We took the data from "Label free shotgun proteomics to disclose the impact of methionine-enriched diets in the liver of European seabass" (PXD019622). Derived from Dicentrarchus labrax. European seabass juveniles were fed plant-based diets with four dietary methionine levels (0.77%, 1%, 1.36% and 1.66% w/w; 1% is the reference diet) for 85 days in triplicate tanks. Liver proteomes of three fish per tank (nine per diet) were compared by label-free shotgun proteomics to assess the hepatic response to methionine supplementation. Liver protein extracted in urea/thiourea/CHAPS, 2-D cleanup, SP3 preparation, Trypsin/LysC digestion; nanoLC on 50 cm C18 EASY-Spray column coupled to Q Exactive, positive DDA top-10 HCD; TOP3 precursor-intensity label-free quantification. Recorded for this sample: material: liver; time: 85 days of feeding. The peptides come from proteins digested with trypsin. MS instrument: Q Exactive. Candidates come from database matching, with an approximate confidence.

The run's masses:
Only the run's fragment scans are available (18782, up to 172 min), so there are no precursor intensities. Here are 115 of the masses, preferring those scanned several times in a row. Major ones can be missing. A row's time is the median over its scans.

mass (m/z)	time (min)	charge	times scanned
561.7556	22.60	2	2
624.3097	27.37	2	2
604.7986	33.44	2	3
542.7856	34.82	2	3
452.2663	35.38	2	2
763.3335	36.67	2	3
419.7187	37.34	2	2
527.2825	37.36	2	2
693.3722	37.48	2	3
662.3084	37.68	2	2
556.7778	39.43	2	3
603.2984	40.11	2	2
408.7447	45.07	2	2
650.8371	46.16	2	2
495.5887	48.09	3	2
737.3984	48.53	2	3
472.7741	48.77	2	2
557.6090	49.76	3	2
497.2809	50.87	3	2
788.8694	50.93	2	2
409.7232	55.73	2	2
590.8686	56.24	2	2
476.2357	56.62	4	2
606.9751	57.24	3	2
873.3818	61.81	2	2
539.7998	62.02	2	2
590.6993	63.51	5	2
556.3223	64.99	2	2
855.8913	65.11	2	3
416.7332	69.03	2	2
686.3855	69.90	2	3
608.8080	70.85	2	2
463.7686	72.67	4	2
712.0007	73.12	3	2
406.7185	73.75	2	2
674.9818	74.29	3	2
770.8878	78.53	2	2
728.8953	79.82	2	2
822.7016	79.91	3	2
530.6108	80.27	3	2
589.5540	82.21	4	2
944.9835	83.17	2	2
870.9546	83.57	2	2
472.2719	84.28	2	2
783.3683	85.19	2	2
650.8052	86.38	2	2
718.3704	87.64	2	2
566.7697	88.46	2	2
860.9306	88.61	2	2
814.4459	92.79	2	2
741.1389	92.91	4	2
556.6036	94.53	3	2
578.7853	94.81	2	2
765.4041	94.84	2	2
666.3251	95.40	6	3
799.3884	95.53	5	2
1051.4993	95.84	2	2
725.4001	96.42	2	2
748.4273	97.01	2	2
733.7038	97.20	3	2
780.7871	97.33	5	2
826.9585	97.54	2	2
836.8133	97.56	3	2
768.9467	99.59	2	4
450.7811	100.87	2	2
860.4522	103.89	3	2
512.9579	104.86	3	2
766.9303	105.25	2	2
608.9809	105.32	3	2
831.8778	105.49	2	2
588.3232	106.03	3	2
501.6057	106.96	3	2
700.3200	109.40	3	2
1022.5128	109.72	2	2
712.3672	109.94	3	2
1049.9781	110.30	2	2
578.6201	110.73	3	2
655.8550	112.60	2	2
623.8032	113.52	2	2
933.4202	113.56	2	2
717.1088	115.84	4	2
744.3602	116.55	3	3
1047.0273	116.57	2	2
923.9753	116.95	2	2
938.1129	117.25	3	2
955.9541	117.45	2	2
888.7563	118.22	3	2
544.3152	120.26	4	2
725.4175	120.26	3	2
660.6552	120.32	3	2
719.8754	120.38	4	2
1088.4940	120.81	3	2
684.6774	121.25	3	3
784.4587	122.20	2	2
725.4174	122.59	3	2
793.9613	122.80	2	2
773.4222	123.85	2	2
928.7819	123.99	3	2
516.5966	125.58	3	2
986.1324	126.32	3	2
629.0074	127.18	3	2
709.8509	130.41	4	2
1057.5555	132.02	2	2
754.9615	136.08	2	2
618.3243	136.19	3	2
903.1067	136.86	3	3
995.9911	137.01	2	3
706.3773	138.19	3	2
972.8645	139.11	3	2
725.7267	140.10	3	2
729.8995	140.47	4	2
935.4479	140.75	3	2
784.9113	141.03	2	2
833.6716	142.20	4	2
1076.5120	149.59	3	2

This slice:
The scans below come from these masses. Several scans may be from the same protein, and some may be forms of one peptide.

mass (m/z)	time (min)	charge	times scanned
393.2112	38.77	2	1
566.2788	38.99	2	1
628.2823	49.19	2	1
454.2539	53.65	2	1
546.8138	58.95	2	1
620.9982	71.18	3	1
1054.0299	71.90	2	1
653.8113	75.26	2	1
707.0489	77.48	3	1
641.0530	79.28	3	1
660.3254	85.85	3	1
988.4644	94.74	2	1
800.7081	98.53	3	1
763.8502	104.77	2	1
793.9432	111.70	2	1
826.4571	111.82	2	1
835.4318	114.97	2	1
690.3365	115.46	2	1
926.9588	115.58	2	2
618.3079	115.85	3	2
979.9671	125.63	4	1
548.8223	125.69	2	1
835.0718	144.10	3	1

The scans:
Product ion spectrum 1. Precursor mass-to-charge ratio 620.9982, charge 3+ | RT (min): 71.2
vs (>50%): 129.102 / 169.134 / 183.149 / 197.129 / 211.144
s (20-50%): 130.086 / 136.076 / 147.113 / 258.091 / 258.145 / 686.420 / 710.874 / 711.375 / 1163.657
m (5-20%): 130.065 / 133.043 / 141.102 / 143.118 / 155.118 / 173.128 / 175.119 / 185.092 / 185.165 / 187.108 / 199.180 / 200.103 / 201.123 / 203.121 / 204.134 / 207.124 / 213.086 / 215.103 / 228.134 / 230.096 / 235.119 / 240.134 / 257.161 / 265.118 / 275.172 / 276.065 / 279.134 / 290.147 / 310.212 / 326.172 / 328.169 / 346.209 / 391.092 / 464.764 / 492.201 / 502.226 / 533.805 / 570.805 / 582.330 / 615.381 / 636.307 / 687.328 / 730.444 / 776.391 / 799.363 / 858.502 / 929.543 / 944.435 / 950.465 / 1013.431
Suggested sequence: LPVMPC[+57.0215]PHAQALSIAQK - 0.99
Assignments:
mz,ion
183.149,a2
129.102,y1-H2O
211.144,b2
147.113,y1
1163.657,y11
711.375,y13++ iso1
710.874,y13++
130.086,y1-NH3
258.145,y2-NH3
929.543,y9
776.391,y14++
582.330,y11++
133.043,immonium C(cam)
346.209,y3
328.169,int. PVM
533.805,y10++
275.172,y2
310.212,b3
730.444,y7
257.161,y2-H2O
858.502,y8
492.201,int. PC[+57.0215]PH

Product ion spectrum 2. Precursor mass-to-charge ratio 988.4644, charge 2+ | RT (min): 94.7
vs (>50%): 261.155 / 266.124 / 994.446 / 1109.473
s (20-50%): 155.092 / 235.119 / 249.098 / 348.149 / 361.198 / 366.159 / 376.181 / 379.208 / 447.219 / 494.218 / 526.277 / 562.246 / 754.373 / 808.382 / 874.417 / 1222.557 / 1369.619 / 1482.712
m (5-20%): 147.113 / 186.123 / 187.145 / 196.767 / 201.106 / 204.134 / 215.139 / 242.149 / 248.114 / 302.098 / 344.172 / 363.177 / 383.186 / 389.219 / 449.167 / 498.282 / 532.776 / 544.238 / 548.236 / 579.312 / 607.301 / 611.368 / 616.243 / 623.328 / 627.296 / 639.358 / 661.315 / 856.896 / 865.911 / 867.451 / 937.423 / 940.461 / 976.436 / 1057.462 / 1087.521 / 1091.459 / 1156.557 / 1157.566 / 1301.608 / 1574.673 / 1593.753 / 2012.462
Suggested sequence: MPHQLFIN[+0.9840]GEFVDADGGK - 0.99
Assignments:
mz,ion
1109.473,y11
266.124,int. HQ
261.155,y3
994.446,y10
1222.557,y12
562.246,y6
447.219,y5
1369.619,y13
1482.712,y14
366.159,b3
754.373,b6
348.149,b3-H2O
526.277,int. HQLF
379.208,int. HQL
235.119,int. PH
874.417,y16++
376.181,y4
494.218,b4
808.382,y8
867.451,b7
661.315,y7
607.301,b5
204.134,y2
1593.753,y15-NH3
147.113,y1
302.098,int. N[+0.9840]GE
242.149,int. QL
363.177,int. PHQ
623.328,int. PHQLF
389.219,int. QLF
937.423,y9
449.167,int. N[+0.9840]GEF
865.911,y16-NH3++
544.238,y6-H2O
186.123,y2-H2O
1091.459,y11-H2O
976.436,y10-H2O
201.106,a2

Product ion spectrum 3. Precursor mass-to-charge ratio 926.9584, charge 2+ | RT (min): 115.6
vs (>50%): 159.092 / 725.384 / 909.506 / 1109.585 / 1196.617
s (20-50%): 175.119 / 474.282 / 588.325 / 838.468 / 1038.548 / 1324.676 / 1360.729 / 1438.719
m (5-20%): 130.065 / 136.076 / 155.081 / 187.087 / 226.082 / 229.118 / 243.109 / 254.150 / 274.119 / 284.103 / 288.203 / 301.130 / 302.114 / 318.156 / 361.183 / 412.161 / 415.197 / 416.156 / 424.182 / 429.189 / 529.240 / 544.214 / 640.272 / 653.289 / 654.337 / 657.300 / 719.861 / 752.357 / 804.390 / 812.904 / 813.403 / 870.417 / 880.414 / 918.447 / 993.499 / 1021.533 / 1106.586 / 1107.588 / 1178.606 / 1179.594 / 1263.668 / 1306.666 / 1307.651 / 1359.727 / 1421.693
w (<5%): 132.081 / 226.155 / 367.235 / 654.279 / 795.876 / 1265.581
Suggested sequence: IDWNQSAEALHNWIR - 0.99
Assignments:
mz,ion
1196.617,y10
159.092,immonium W
725.384,y5
1109.585,y9
909.506,y7
1038.548,y8
588.325,y4
838.468,y6
1324.676,y11
175.119,y1
474.282,y3
1438.719,y12
301.130,int. WN
243.109,int. NQ
302.114,int. DW
1307.651,y11-NH3
288.203,y2
529.240,b4
813.403,y13++ iso1
804.390,y13-NH3++
415.197,b3
719.861,y12++
812.904,y13++
416.156,int. DWN
274.119,int. DW-CO
657.300,b5
918.447,precursor-NH3++
229.118,b2
1306.666,y11-H2O
640.272,b5-NH3
1178.606,y10-H2O
1179.594,y10-NH3
544.214,int. DWNQ
870.417,y14++
1421.693,y12-NH3
429.189,int. WNQ
1265.581,b11

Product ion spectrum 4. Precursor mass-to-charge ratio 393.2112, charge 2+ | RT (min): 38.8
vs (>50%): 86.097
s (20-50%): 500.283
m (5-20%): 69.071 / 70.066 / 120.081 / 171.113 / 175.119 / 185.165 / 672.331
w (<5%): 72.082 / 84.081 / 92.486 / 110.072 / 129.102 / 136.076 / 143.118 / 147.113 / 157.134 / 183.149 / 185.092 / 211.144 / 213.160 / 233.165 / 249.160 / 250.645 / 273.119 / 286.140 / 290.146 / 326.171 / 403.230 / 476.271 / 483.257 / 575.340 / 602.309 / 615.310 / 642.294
Suggested sequence: IGDPLDR - 0.99
Assignments:
mz,ion
86.097,immonium L/I
500.283,y4
175.119,y1
672.331,y6
70.066,immonium P
171.113,b2
286.140,b3
250.645,y4++
143.118,a2
403.230,y3
290.146,y2
615.310,y5
483.257,y4-NH3
326.171,int. DPL
211.144,int. PL
183.149,int. PL-CO
273.119,y2-NH3

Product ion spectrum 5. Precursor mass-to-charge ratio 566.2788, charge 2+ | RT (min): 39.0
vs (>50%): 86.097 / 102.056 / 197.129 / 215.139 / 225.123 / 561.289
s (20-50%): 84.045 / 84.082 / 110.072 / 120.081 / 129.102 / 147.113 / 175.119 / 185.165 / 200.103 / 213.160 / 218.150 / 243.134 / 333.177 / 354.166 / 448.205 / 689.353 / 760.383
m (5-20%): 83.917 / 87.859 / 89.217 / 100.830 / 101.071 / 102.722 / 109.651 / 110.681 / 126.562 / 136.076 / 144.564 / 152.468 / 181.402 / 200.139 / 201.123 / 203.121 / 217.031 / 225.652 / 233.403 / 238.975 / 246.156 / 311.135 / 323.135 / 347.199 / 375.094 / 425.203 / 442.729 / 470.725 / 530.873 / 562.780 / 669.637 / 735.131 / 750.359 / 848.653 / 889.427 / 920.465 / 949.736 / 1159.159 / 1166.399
Suggested sequence: ELEAQLDDAK - 0.99
Assignments:
mz,ion
86.097,immonium L/I
215.139,a2
102.056,a1
225.123,b2-H2O
561.289,y5
218.150,y2
147.113,y1
760.383,y7
84.045,immonium E-H2O
129.102,y1-H2O
448.205,y4
84.082,immonium K-NH3
243.134,b2
689.353,y6
354.166,b3-H2O
200.103,int. AQ
333.177,y3
889.427,y8
425.203,b4-H2O
201.123,y2-NH3
101.071,immonium Q
200.139,y2-H2O

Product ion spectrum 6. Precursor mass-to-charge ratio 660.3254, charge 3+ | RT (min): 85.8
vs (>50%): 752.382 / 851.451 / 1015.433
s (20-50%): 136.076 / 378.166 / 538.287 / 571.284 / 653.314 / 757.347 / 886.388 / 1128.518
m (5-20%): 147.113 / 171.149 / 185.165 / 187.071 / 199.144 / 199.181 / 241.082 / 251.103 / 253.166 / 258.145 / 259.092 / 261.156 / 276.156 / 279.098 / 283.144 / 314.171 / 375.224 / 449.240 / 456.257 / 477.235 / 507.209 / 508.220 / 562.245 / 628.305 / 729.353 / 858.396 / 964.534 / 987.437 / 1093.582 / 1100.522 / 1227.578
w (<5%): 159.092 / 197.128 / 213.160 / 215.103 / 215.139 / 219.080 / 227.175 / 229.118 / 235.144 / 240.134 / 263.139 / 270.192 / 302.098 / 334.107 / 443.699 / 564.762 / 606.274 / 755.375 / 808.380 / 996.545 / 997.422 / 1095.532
Suggested sequence: LRGEDGEEELVVDYVEK - 0.99
Assignments:
mz,ion
1015.433,b9
752.382,y6
851.451,y7
757.347,b7
886.388,b8
653.314,y5
1128.518,b10
136.076,immonium Y
571.284,b5
538.287,y4
378.166,int. VDY
276.156,y2
964.534,y8
241.082,int. EE-H2O
987.437,a9
258.145,y2-H2O
628.305,b6
259.092,int. EE
729.353,a7
477.235,int. VVDY
375.224,y3
185.165,int. LV-CO
147.113,y1
1100.522,a10
314.171,int. VVD
187.071,int. GE
858.396,a8
171.149,int. VV-CO
279.098,int. DY
456.257,b4
253.166,b2-NH3
508.220,b9++
1093.582,y9
251.103,int. DY-CO
1227.578,b11
199.144,int. VV
507.209,int. DYVE
229.118,int. VE
235.144,int. YV-CO
213.160,int. LV
443.699,b8++
997.422,b9-H2O
263.139,int. YV
270.192,b2
302.098,int. GED
215.103,int. VD
564.762,b10++

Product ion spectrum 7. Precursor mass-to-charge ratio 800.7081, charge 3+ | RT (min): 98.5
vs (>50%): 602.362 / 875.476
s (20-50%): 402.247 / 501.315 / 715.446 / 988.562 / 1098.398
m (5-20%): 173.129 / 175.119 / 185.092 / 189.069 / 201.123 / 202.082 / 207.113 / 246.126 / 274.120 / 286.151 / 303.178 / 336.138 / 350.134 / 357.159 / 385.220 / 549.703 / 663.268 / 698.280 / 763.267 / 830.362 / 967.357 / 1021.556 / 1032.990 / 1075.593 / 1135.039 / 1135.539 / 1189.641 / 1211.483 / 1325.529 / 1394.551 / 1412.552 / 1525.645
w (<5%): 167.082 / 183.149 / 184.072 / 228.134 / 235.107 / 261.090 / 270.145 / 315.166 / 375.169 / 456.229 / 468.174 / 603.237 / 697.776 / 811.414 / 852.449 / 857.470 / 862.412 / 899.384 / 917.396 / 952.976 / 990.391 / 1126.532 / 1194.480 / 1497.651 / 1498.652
Suggested sequence: MGFC[+57.0215]SDREDINSLC[+57.0215]LTVVQR - 0.99
Assignments:
mz,ion
875.476,y7
602.362,y5
715.446,y6
1098.398,b9
501.315,y4
988.562,y8
402.247,y3
175.119,y1
1075.593,y9
549.703,b9++
1211.483,b10
246.126,int. LC[+57.0215]-CO
274.120,int. LC[+57.0215]
1189.641,y10
1525.645,b13
1325.529,b11
173.129,int. SL-CO
1394.551,b12-H2O
1412.552,b12
336.138,b3
1032.990,y17++
1135.539,y19++ iso1
303.178,y2
202.082,int. NS
189.069,b2
357.159,int. C[+57.0215]LT-H2O
286.151,y2-NH3
663.268,b11++
201.123,int. SL
385.220,y3-NH3
1135.039,y19++
698.280,b12-H2O++ iso1
952.976,y16++
184.072,int. NS-H2O
1498.652,a13 iso1
315.166,int. INS
697.776,b12-H2O++
857.470,y7-H2O
228.134,int. IN
1497.651,a13
375.169,int. C[+57.0215]LT
1126.532,y19-NH3++

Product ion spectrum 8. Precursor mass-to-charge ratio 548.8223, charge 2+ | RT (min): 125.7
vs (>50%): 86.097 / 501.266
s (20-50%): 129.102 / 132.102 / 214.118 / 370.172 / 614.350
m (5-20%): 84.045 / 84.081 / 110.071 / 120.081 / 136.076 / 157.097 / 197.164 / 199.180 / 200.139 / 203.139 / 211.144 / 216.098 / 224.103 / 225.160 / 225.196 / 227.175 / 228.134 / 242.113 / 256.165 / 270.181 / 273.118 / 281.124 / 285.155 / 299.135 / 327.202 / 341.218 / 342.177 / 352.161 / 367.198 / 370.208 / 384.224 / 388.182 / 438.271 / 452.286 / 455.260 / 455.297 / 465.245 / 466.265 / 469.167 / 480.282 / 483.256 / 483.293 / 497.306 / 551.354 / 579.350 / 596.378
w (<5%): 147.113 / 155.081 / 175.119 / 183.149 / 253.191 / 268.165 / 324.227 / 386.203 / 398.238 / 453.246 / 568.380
Suggested sequence: GVVNILPGSGAL - 0.99
Assignments:
mz,ion
501.266,y6
86.097,immonium L/I
132.102,y1
214.118,int. VN
370.172,int. PGSGA
129.102,a2
614.350,y7
242.113,int. PGS
157.097,b2
483.293,b5
228.134,int. NI
438.271,int. NILP
483.256,y6-H2O
370.208,b4
466.265,b5-NH3
200.139,int. NI-CO
211.144,int. LP
327.202,int. VNI
299.135,int. PGSG
203.139,y2
596.378,b6
256.165,b3
455.297,a5
273.118,int. GSGA
199.180,int. IL-CO
216.098,int. SGA
227.175,int. IL
341.218,int. NIL
579.350,b6-NH3
224.103,int. PGS-H2O
268.165,int. LPG
155.081,int. PG
324.227,int. ILP
386.203,y5-H2O
183.149,int. LP-CO
568.380,a6

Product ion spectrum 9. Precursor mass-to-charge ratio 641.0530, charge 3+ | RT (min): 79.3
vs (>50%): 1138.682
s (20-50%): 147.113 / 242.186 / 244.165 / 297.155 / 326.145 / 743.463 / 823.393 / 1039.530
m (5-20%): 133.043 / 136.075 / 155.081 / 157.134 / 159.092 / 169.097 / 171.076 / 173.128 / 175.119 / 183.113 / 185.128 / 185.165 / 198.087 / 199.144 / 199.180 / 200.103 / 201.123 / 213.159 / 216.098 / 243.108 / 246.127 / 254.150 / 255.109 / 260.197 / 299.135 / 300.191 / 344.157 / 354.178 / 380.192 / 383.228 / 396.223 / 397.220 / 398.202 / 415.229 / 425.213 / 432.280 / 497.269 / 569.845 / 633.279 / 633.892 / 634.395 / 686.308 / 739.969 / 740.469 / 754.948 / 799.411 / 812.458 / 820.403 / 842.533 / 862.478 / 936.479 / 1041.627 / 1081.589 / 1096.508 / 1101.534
Suggested sequence: AGNTVVLKPAQVTPLTALK - 0.99
Assignments:
mz,ion
1138.682,y11
743.463,y7
242.186,y2-H2O
147.113,y1
326.145,b4-H2O
297.155,int. PAQ
425.213,b5-H2O
634.395,y12++ iso1
842.533,y8
633.892,y12++
344.157,b4
243.108,b3
569.845,y11++
432.280,y4
740.469,y14++ iso1
1041.627,y10
739.969,y14++
260.197,y2
396.223,int. PAQV
383.228,int. PLTA
497.269,int. PAQVT
300.191,int. TVV

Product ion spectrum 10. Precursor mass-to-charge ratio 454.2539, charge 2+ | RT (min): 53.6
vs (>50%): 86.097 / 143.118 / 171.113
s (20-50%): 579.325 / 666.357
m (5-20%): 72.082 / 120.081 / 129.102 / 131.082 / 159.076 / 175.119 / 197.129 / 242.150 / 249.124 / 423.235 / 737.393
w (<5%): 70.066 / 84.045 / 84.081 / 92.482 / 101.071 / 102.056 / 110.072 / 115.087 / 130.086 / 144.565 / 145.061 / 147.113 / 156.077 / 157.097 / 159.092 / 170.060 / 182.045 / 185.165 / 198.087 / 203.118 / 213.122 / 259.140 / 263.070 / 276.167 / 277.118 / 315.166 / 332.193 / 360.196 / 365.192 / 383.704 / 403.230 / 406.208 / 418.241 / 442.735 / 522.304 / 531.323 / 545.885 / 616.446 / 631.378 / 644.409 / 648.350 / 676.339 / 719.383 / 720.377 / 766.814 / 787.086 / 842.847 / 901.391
Suggested sequence: GLASGVFTR - 0.99
Assignments:
mz,ion
143.118,a2
86.097,immonium L/I
171.113,b2
666.357,y6
579.325,y5
737.393,y7
120.081,immonium F
423.235,y3
175.119,y1
72.082,immonium V
242.150,b3
131.082,int. AS-CO
129.102,int. GV-CO
159.076,int. AS
249.124,int. FT
522.304,y4
406.208,y3-NH3
259.140,y2-NH3
315.166,int. ASGV
719.383,y7-H2O
276.167,y2
157.097,int. GV
360.196,y7-H2O++
648.350,y6-H2O
145.061,int. SG

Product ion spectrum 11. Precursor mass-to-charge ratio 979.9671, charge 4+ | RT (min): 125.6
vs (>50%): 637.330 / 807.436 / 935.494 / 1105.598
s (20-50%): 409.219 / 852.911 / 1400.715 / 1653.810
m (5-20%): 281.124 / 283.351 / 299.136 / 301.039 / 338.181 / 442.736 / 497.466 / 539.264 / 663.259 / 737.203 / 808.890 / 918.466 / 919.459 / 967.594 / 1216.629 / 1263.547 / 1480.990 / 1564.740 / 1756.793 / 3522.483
Suggested sequence: LPPDYQAAHHEFALNFNPNSPYC[+57.0215]QGIQGIVEAYR - 0.60
Assignments:
mz,ion
807.436,y7
935.494,y8
637.330,y5
1105.598,y10
1653.810,y14
409.219,y3
852.911,b15++
1216.629,y11-NH3
338.181,y2
918.466,y8-NH3
299.136,int. PNS
281.124,int. PNS-H2O

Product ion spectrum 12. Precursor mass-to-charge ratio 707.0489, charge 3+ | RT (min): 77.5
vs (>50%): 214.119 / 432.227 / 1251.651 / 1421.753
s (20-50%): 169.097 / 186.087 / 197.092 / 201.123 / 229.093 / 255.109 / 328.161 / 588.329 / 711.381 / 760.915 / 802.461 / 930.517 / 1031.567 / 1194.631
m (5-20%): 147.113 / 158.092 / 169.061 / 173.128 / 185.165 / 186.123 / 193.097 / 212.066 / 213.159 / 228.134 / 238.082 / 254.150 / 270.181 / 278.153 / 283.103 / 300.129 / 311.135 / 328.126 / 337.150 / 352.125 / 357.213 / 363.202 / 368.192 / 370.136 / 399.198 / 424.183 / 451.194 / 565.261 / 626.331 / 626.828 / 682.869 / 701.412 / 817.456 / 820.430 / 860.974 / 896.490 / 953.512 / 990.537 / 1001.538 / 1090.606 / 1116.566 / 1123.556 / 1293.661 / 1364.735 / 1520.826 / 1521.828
Suggested sequence: VNNASLVGIGYTQTLRPGMK - 0.99
Assignments:
mz,ion
1251.651,y11
214.119,b2
432.227,y4
1421.753,y13
1031.567,y9
711.381,y13++
802.461,y7
760.915,y14++
930.517,y8
328.161,b3
229.093,int. NN
186.087,int. NA
1194.631,y10
197.092,b2-NH3
588.329,y5
201.123,int. SL
701.412,y6
1521.828,y14 iso1
311.135,b3-NH3
860.974,y16++
300.129,int. NNA
626.828,y11++ iso1
173.128,int. SL-CO
147.113,y1
626.331,y11++
399.198,b4
357.213,int. SLVG
817.456,y15++
1520.826,y14
682.869,y12++
186.123,a2
185.165,int. LV-CO
158.092,int. NA-CO
953.512,y18++
270.181,int. LVG
1001.538,y19-H2O++
278.153,y2
1364.735,y12
896.490,y17++
228.134,int. GIG
213.159,int. LV

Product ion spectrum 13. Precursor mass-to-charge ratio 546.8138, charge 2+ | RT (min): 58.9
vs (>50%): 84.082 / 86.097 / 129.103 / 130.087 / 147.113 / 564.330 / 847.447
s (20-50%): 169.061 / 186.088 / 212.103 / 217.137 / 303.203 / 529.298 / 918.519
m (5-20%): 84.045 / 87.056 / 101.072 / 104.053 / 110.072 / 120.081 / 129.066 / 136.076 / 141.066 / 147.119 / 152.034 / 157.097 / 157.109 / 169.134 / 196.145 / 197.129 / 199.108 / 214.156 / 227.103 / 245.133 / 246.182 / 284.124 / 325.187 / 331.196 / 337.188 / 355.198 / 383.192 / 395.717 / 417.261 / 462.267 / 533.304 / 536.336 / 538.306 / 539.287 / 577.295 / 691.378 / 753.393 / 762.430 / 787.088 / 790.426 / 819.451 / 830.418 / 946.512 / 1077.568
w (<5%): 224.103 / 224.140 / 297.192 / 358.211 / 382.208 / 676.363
Suggested sequence: RFLFPEGVK - 0.99
Assignments:
mz,ion
147.113,y1
130.087,y1-NH3
129.103,y1-H2O
564.330,b4
84.082,immonium K-NH3
847.447,b7
86.097,immonium L/I
303.203,y3
918.519,a8
529.298,y5
536.336,a4
790.426,b6
84.045,immonium E-H2O
120.081,immonium F
762.430,a6
284.124,int. PEG
246.182,y2
946.512,b8
227.103,int. PE
417.261,b3
819.451,a7
383.192,int. PEGV
538.306,precursor-NH3++
331.196,b5++
395.717,b6++
830.418,b7-NH3
199.108,int. PE-CO
157.097,int. GV
358.211,int. LFP
676.363,y6

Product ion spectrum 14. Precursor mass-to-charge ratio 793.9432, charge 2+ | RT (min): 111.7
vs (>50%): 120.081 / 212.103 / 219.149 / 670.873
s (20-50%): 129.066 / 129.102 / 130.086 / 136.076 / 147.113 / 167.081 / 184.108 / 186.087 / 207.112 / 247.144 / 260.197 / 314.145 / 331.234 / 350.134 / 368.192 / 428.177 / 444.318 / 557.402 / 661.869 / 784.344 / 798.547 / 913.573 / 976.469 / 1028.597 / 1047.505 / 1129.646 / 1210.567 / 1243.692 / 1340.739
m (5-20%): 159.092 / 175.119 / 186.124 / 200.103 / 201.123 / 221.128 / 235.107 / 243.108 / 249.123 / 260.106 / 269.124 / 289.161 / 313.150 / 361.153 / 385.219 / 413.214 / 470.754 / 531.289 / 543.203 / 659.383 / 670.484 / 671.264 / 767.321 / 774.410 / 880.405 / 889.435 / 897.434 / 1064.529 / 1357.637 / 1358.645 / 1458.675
Suggested sequence: FVPNTDDQIILALK - 0.99
Assignments:
mz,ion
120.081,immonium F
212.103,int. PN
219.149,a2
670.873,y12++
1129.646,y10
129.102,y1-H2O
444.318,y4
147.113,y1
1243.692,y11
331.234,y3
260.197,y2
1340.739,y12
130.086,y1-NH3
1028.597,y9
661.869,y12-H2O++
913.573,y8
557.402,y5
798.547,y7
184.108,int. PN-CO
247.144,b2
428.177,int. PNTD
313.150,int. PNT
670.484,y6
543.203,int. PNTDD
671.264,int. PNTDDQ

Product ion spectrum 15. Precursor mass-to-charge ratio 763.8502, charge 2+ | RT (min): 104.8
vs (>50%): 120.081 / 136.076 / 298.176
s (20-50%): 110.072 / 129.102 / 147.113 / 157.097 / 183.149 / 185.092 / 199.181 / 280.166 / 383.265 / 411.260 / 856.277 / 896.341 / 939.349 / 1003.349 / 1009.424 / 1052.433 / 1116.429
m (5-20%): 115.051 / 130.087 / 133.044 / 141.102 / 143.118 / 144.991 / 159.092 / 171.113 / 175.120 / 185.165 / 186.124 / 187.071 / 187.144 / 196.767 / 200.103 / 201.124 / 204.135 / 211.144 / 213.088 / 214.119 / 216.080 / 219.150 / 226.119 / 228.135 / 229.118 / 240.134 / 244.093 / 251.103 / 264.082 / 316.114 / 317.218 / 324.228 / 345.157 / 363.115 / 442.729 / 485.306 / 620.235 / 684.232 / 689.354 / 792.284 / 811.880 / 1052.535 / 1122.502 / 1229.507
Suggested sequence: SPLIIFGDC[+57.0215]DM[+15.9949]DK - 0.99
Assignments:
mz,ion
298.176,b3
120.081,immonium F
185.092,b2
129.102,y1-H2O
411.260,b4
939.349,y8-CH4SO
1003.349,y8
157.097,a2
1052.433,y9-CH4SO
383.265,a4
856.277,y7
1116.429,y9
147.113,y1
280.166,b3-H2O
1229.507,y10
684.232,y5
792.284,y7-CH4SO
130.087,y1-NH3
324.228,int. PLI
620.235,y5-CH4SO
133.044,immonium C(cam)

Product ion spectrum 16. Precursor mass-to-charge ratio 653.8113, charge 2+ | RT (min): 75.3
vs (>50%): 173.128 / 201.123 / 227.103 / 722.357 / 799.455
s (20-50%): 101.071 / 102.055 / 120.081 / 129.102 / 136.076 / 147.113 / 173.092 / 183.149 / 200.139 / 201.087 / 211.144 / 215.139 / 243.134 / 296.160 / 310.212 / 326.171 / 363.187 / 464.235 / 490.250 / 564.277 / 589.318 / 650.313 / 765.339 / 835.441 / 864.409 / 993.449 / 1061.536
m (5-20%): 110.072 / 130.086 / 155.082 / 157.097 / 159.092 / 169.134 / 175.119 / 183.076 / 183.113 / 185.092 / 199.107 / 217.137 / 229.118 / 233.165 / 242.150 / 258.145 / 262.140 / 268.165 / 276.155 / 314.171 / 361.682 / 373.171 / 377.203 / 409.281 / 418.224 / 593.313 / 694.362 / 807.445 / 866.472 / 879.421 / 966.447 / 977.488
Suggested sequence: EALEVDWTSEK - 0.99
Assignments:
mz,ion
864.409,y7
765.339,y6
201.087,b2
147.113,y1
129.102,y1-H2O
650.313,y5
102.055,a1
173.092,a2
464.235,y4
363.187,y3
296.160,b3-H2O
993.449,y8
130.086,y1-NH3
183.076,b2-H2O
276.155,y2
258.145,y2-H2O
159.092,immonium W
314.171,b3
Likely also present: GHRIEEIPEVPLVVEDK, charge 3, m/z 653.69; its peaks: y2 262.140, y4 490.250, y5 589.318, b5 593.313, b6 722.357, y7 799.455, b7 835.441, b9 1061.536

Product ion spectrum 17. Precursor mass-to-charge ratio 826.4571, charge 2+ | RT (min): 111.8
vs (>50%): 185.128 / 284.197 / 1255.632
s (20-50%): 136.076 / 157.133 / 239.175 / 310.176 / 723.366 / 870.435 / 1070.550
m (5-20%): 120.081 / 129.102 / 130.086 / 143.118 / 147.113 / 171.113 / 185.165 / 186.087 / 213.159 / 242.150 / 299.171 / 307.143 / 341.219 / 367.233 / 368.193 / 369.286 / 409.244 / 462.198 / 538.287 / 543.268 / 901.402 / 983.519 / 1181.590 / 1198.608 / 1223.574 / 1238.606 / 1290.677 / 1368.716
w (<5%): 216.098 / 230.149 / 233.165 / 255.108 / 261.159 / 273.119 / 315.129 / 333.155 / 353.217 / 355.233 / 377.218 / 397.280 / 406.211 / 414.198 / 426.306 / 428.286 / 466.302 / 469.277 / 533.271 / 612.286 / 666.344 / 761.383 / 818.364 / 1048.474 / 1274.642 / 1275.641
Suggested sequence: IAVIGQSLFGQEVYK - 0.99
Assignments:
mz,ion
185.128,b2
284.197,b3
1255.632,y11
870.435,y7
723.366,y6
1070.550,y9
136.076,immonium Y
310.176,y2
157.133,a2
185.165,int. VI-CO
983.519,y8
1368.716,y12
120.081,immonium F
129.102,y1-H2O
147.113,y1
538.287,y4
186.087,int. GQ
171.113,int. AV
409.244,y3
213.159,int. VI
299.171,int. IGQ
369.286,a4
341.219,int. AVIG
1198.608,y10
1238.606,y11-NH3
130.086,y1-NH3
1181.590,y10-NH3
143.118,int. AV-CO
462.198,int. FGQE
397.280,b4
273.119,int. GQS
414.198,int. GQEV
315.129,int. GQE
333.155,int. FGQ
666.344,y5
261.159,int. LF
255.108,int. GQS-H2O
216.098,int. QS
233.165,int. LF-CO

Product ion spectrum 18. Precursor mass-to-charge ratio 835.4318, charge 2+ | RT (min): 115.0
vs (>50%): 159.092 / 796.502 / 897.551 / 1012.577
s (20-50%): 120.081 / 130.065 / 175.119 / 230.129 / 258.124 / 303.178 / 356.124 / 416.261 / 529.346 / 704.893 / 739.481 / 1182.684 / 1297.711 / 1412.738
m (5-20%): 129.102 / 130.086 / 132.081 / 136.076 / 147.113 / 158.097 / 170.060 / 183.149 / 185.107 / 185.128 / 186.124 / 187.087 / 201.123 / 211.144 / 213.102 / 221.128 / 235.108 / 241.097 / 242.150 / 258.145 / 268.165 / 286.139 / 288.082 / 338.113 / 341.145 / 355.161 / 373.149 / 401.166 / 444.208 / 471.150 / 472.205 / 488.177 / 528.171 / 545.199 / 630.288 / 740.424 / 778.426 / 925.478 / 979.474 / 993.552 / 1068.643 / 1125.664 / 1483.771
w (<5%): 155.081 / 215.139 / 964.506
Suggested sequence: WADDGLDTGPILLQR - 0.99
Assignments:
mz,ion
1012.577,y9
897.551,y8
796.502,y7
159.092,immonium W
1182.684,y11
739.481,y6
230.129,a2
1412.738,y13
529.346,y4
175.119,y1
416.261,y3
258.124,b2
1297.711,y12
303.178,y2
1125.664,y10
288.082,int. DDG
1483.771,y14
373.149,b3
401.166,int. DDGL
545.199,b5
286.139,int. DGL
183.149,int. PI-CO
268.165,int. GPI
242.150,int. LQ
211.144,int. PI
488.177,b4
155.081,int. GP

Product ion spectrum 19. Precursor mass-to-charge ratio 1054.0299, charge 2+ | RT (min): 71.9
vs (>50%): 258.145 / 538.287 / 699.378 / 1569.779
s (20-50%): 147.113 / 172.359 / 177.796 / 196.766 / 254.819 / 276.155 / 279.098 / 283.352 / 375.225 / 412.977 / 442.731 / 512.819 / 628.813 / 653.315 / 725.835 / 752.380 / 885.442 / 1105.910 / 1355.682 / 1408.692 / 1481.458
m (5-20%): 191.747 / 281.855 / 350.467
Against scan 6, the neutral mass is about 128.09 Da heavier. Shared peaks include that scan's y1, y2, y3, y4, y5 and y6. Shifted by that mass, divided by the ion's charge: scan 6's b5 to 699.378 (b6 here), b7 to 885.442 (b8 here), b10++ to 628.813 (b11++ here), b11 to 1355.682 (b12 here).
Suggested sequence: KLRGEDGEEELVVDYVEK - 0.99
Assignments:
mz,ion
1569.779,b14
258.145,y2-H2O
699.378,b6
538.287,y4
375.225,y3
653.315,y5
147.113,y1
752.380,y6
276.155,y2
1355.682,b12
1408.692,y12
279.098,int. DY
885.442,b8
628.813,b11++

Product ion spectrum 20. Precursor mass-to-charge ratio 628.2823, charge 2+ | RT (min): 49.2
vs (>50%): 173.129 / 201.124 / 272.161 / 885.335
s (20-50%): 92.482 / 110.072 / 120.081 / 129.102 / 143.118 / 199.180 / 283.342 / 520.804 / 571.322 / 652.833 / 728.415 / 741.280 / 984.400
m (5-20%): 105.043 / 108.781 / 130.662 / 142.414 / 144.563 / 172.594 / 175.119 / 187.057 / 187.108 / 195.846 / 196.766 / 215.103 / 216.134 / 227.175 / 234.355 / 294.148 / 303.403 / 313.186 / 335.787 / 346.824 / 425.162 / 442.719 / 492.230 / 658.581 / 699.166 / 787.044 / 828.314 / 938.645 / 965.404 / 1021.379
Suggested sequence: SLAVGSGSMMC[+57.0215]R - 0.99
Assignments:
mz,ion
885.335,y8
201.124,b2
173.129,a2
272.161,b3
741.280,y6
984.400,y9
828.314,y7
175.119,y1

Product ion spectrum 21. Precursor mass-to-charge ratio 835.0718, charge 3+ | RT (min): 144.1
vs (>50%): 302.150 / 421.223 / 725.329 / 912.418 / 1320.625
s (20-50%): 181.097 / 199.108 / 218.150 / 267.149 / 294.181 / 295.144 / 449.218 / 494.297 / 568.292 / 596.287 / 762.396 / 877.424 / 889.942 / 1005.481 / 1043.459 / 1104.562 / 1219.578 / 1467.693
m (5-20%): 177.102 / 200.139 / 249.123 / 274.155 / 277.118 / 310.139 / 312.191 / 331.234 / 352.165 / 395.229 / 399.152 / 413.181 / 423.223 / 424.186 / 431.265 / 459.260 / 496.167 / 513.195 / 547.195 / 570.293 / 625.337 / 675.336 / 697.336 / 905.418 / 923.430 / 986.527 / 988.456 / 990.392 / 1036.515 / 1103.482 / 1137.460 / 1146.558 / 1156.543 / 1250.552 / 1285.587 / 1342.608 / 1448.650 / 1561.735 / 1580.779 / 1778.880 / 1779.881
Suggested sequence: PGFFFEPTLFTDVQDHMYIAK - 0.99
Assignments:
mz,ion
302.150,b3
421.223,a4
725.329,b6
1320.625,y11
218.150,y2
1467.693,y12
267.149,int. FF-CO
449.218,b4
762.396,y6
181.097,int. PT-H2O
295.144,int. FF
1219.578,y10
889.942,y15++
1005.481,y8
568.292,a5
294.181,int. PTL-H2O
494.297,y4
199.108,int. PT
877.424,y7
596.287,b5
1779.881,y15 iso1
331.234,y3
277.118,int. FE
274.155,a3
1036.515,b9
625.337,y5
312.191,int. PTL
352.165,int. GFF
905.418,b8-H2O
923.430,b8
1778.880,y15
675.336,int. PTLFTD
1580.779,y13
988.456,y8-NH3
459.260,int. PTLF
697.336,a6
249.123,int. FT
547.195,int. DHMY
200.139,y2-H2O
424.186,int. FFE

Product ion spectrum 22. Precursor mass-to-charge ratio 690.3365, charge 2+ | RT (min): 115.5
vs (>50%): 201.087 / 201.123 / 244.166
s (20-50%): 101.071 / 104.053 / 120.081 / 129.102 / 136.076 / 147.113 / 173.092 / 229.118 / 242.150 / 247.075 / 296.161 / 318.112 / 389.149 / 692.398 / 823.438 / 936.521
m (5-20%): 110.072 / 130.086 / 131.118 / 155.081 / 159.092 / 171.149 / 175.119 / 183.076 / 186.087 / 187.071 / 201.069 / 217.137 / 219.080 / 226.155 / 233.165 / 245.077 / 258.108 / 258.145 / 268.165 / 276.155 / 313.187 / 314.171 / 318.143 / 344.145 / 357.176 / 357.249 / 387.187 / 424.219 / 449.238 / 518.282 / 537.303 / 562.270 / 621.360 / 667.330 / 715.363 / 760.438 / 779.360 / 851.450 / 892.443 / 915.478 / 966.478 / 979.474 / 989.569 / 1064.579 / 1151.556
Suggested sequence: DLGQDALN[+0.9840]EYLK - 0.70
Assignments:
mz,ion
201.123,a2
101.071,immonium Q
147.113,y1
229.118,b2
129.102,y1-H2O
136.076,immonium Y
966.478,y8
667.330,y5
130.086,y1-NH3
851.450,y7
1151.556,y10
258.145,a3

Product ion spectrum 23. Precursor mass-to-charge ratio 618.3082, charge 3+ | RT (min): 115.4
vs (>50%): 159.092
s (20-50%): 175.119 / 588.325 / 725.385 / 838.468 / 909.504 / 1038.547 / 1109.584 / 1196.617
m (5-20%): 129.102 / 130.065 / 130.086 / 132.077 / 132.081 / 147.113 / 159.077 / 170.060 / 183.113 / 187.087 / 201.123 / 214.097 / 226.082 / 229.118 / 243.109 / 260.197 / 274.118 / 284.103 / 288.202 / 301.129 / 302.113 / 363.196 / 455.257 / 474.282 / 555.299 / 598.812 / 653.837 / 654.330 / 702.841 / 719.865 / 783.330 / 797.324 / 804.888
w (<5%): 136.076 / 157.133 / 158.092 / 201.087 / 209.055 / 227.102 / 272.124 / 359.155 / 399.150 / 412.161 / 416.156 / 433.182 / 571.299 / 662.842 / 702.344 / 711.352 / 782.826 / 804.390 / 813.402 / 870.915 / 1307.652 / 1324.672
Same neutral mass as scan 3, at another charge and at about the same time. Shared peaks include scan 3's y5, y6, y7, y8, y9, y10, y11 and y12++.
Suggested sequence: IDWNQSAEALHNWIR - 0.99
Assignments:
mz,ion
159.092,immonium W
725.385,y5
588.325,y4
909.504,y7
1196.617,y10
838.468,y6
1038.547,y8
175.119,y1
1109.584,y9
201.123,a2
654.330,y11-NH3++
274.118,int. DW-CO
229.118,b2
243.109,int. NQ
474.282,y3
302.113,int. DW
598.812,y10++
301.129,int. WN
363.196,y5++
719.865,y12++
288.202,y2
653.837,y11-H2O++
455.257,y7++
555.299,y9++
159.077,int. SA
804.888,y13-NH3++ iso1
1324.672,y11
201.087,int. AE
804.390,y13-NH3++
1307.652,y11-NH3
416.156,int. DWN
571.299,y4-NH3
359.155,int. SAEA
711.352,y12-NH3++
662.842,y11++
272.124,int. AEA
158.092,y1-NH3

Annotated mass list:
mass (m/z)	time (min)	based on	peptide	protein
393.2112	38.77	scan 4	IGDPLDR	aldh1l1
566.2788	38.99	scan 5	ELEAQLDDAK	cdc42bpb
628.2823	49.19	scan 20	SLAVGSGSMMC[+57.0215]R	slc22a16
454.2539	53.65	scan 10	GLASGVFTR	aldh1l1
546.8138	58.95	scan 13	RFLFPEGVK	aldh1l1
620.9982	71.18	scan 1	LPVMPC[+57.0215]PHAQALSIAQK	npl
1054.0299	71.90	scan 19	KLRGEDGEEELVVDYVEK	aldh1l1
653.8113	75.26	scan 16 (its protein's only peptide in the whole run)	EALEVDWTSEK	SUMO-activating enzyme subunit 1 (A0A8P4GTH9) (rests on one peptide)
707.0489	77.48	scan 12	VNNASLVGIGYTQTLRPGMK	Non-selective voltage-gated ion channel VDAC2 (A0A8P4KNI7)
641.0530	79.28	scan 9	AGNTVVLKPAQVTPLTALK	aldh1l1
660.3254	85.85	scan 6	LRGEDGEEELVVDYVEK	aldh1l1
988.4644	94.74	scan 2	MPHQLFIN[+0.9840]GEFVDADGGK	aldh1l1
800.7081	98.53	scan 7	MGFC[+57.0215]SDREDINSLC[+57.0215]LTVVQR	hmgcs1
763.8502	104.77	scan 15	SPLIIFGDC[+57.0215]DM[+15.9949]DK	aldh1l1
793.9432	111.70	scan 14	FVPNTDDQIILALK	cant1a
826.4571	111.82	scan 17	IAVIGQSLFGQEVYK	aldh1l1
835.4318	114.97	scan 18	WADDGLDTGPILLQR	aldh1l1
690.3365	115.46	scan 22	DLGQDALN[+0.9840]EYLK (uncertain)	aldh1l1, if the peptide is right
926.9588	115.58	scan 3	IDWNQSAEALHNWIR	aldh1l1
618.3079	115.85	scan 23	IDWNQSAEALHNWIR	aldh1l1
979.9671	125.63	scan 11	LPPDYQAAHHEFALNFNPNSPYC[+57.0215]QGIQGIVEAYR (uncertain)	CPNE1, if the peptide is right
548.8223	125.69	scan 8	GVVNILPGSGAL	aldh1l1
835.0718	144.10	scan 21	PGFFFEPTLFTDVQDHMYIAK	aldh1l1

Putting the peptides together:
- Scans 2, 3, 4, 6, 8, 9, 10, 13, 15, 17, 18, 19, 21 and 23: 13 peptides of 10-formyltetrahydrofolate dehydrogenase (aldh1l1, A0A8P4KKV0). These scans cover residues 3-17, 136-150, 166-174, 211-225, 393-410, 419-436, 589-607, 620-631, 677-689, 735-741, 781-801 and 832-840 of its 901 residues. Scan 22 may belong here too.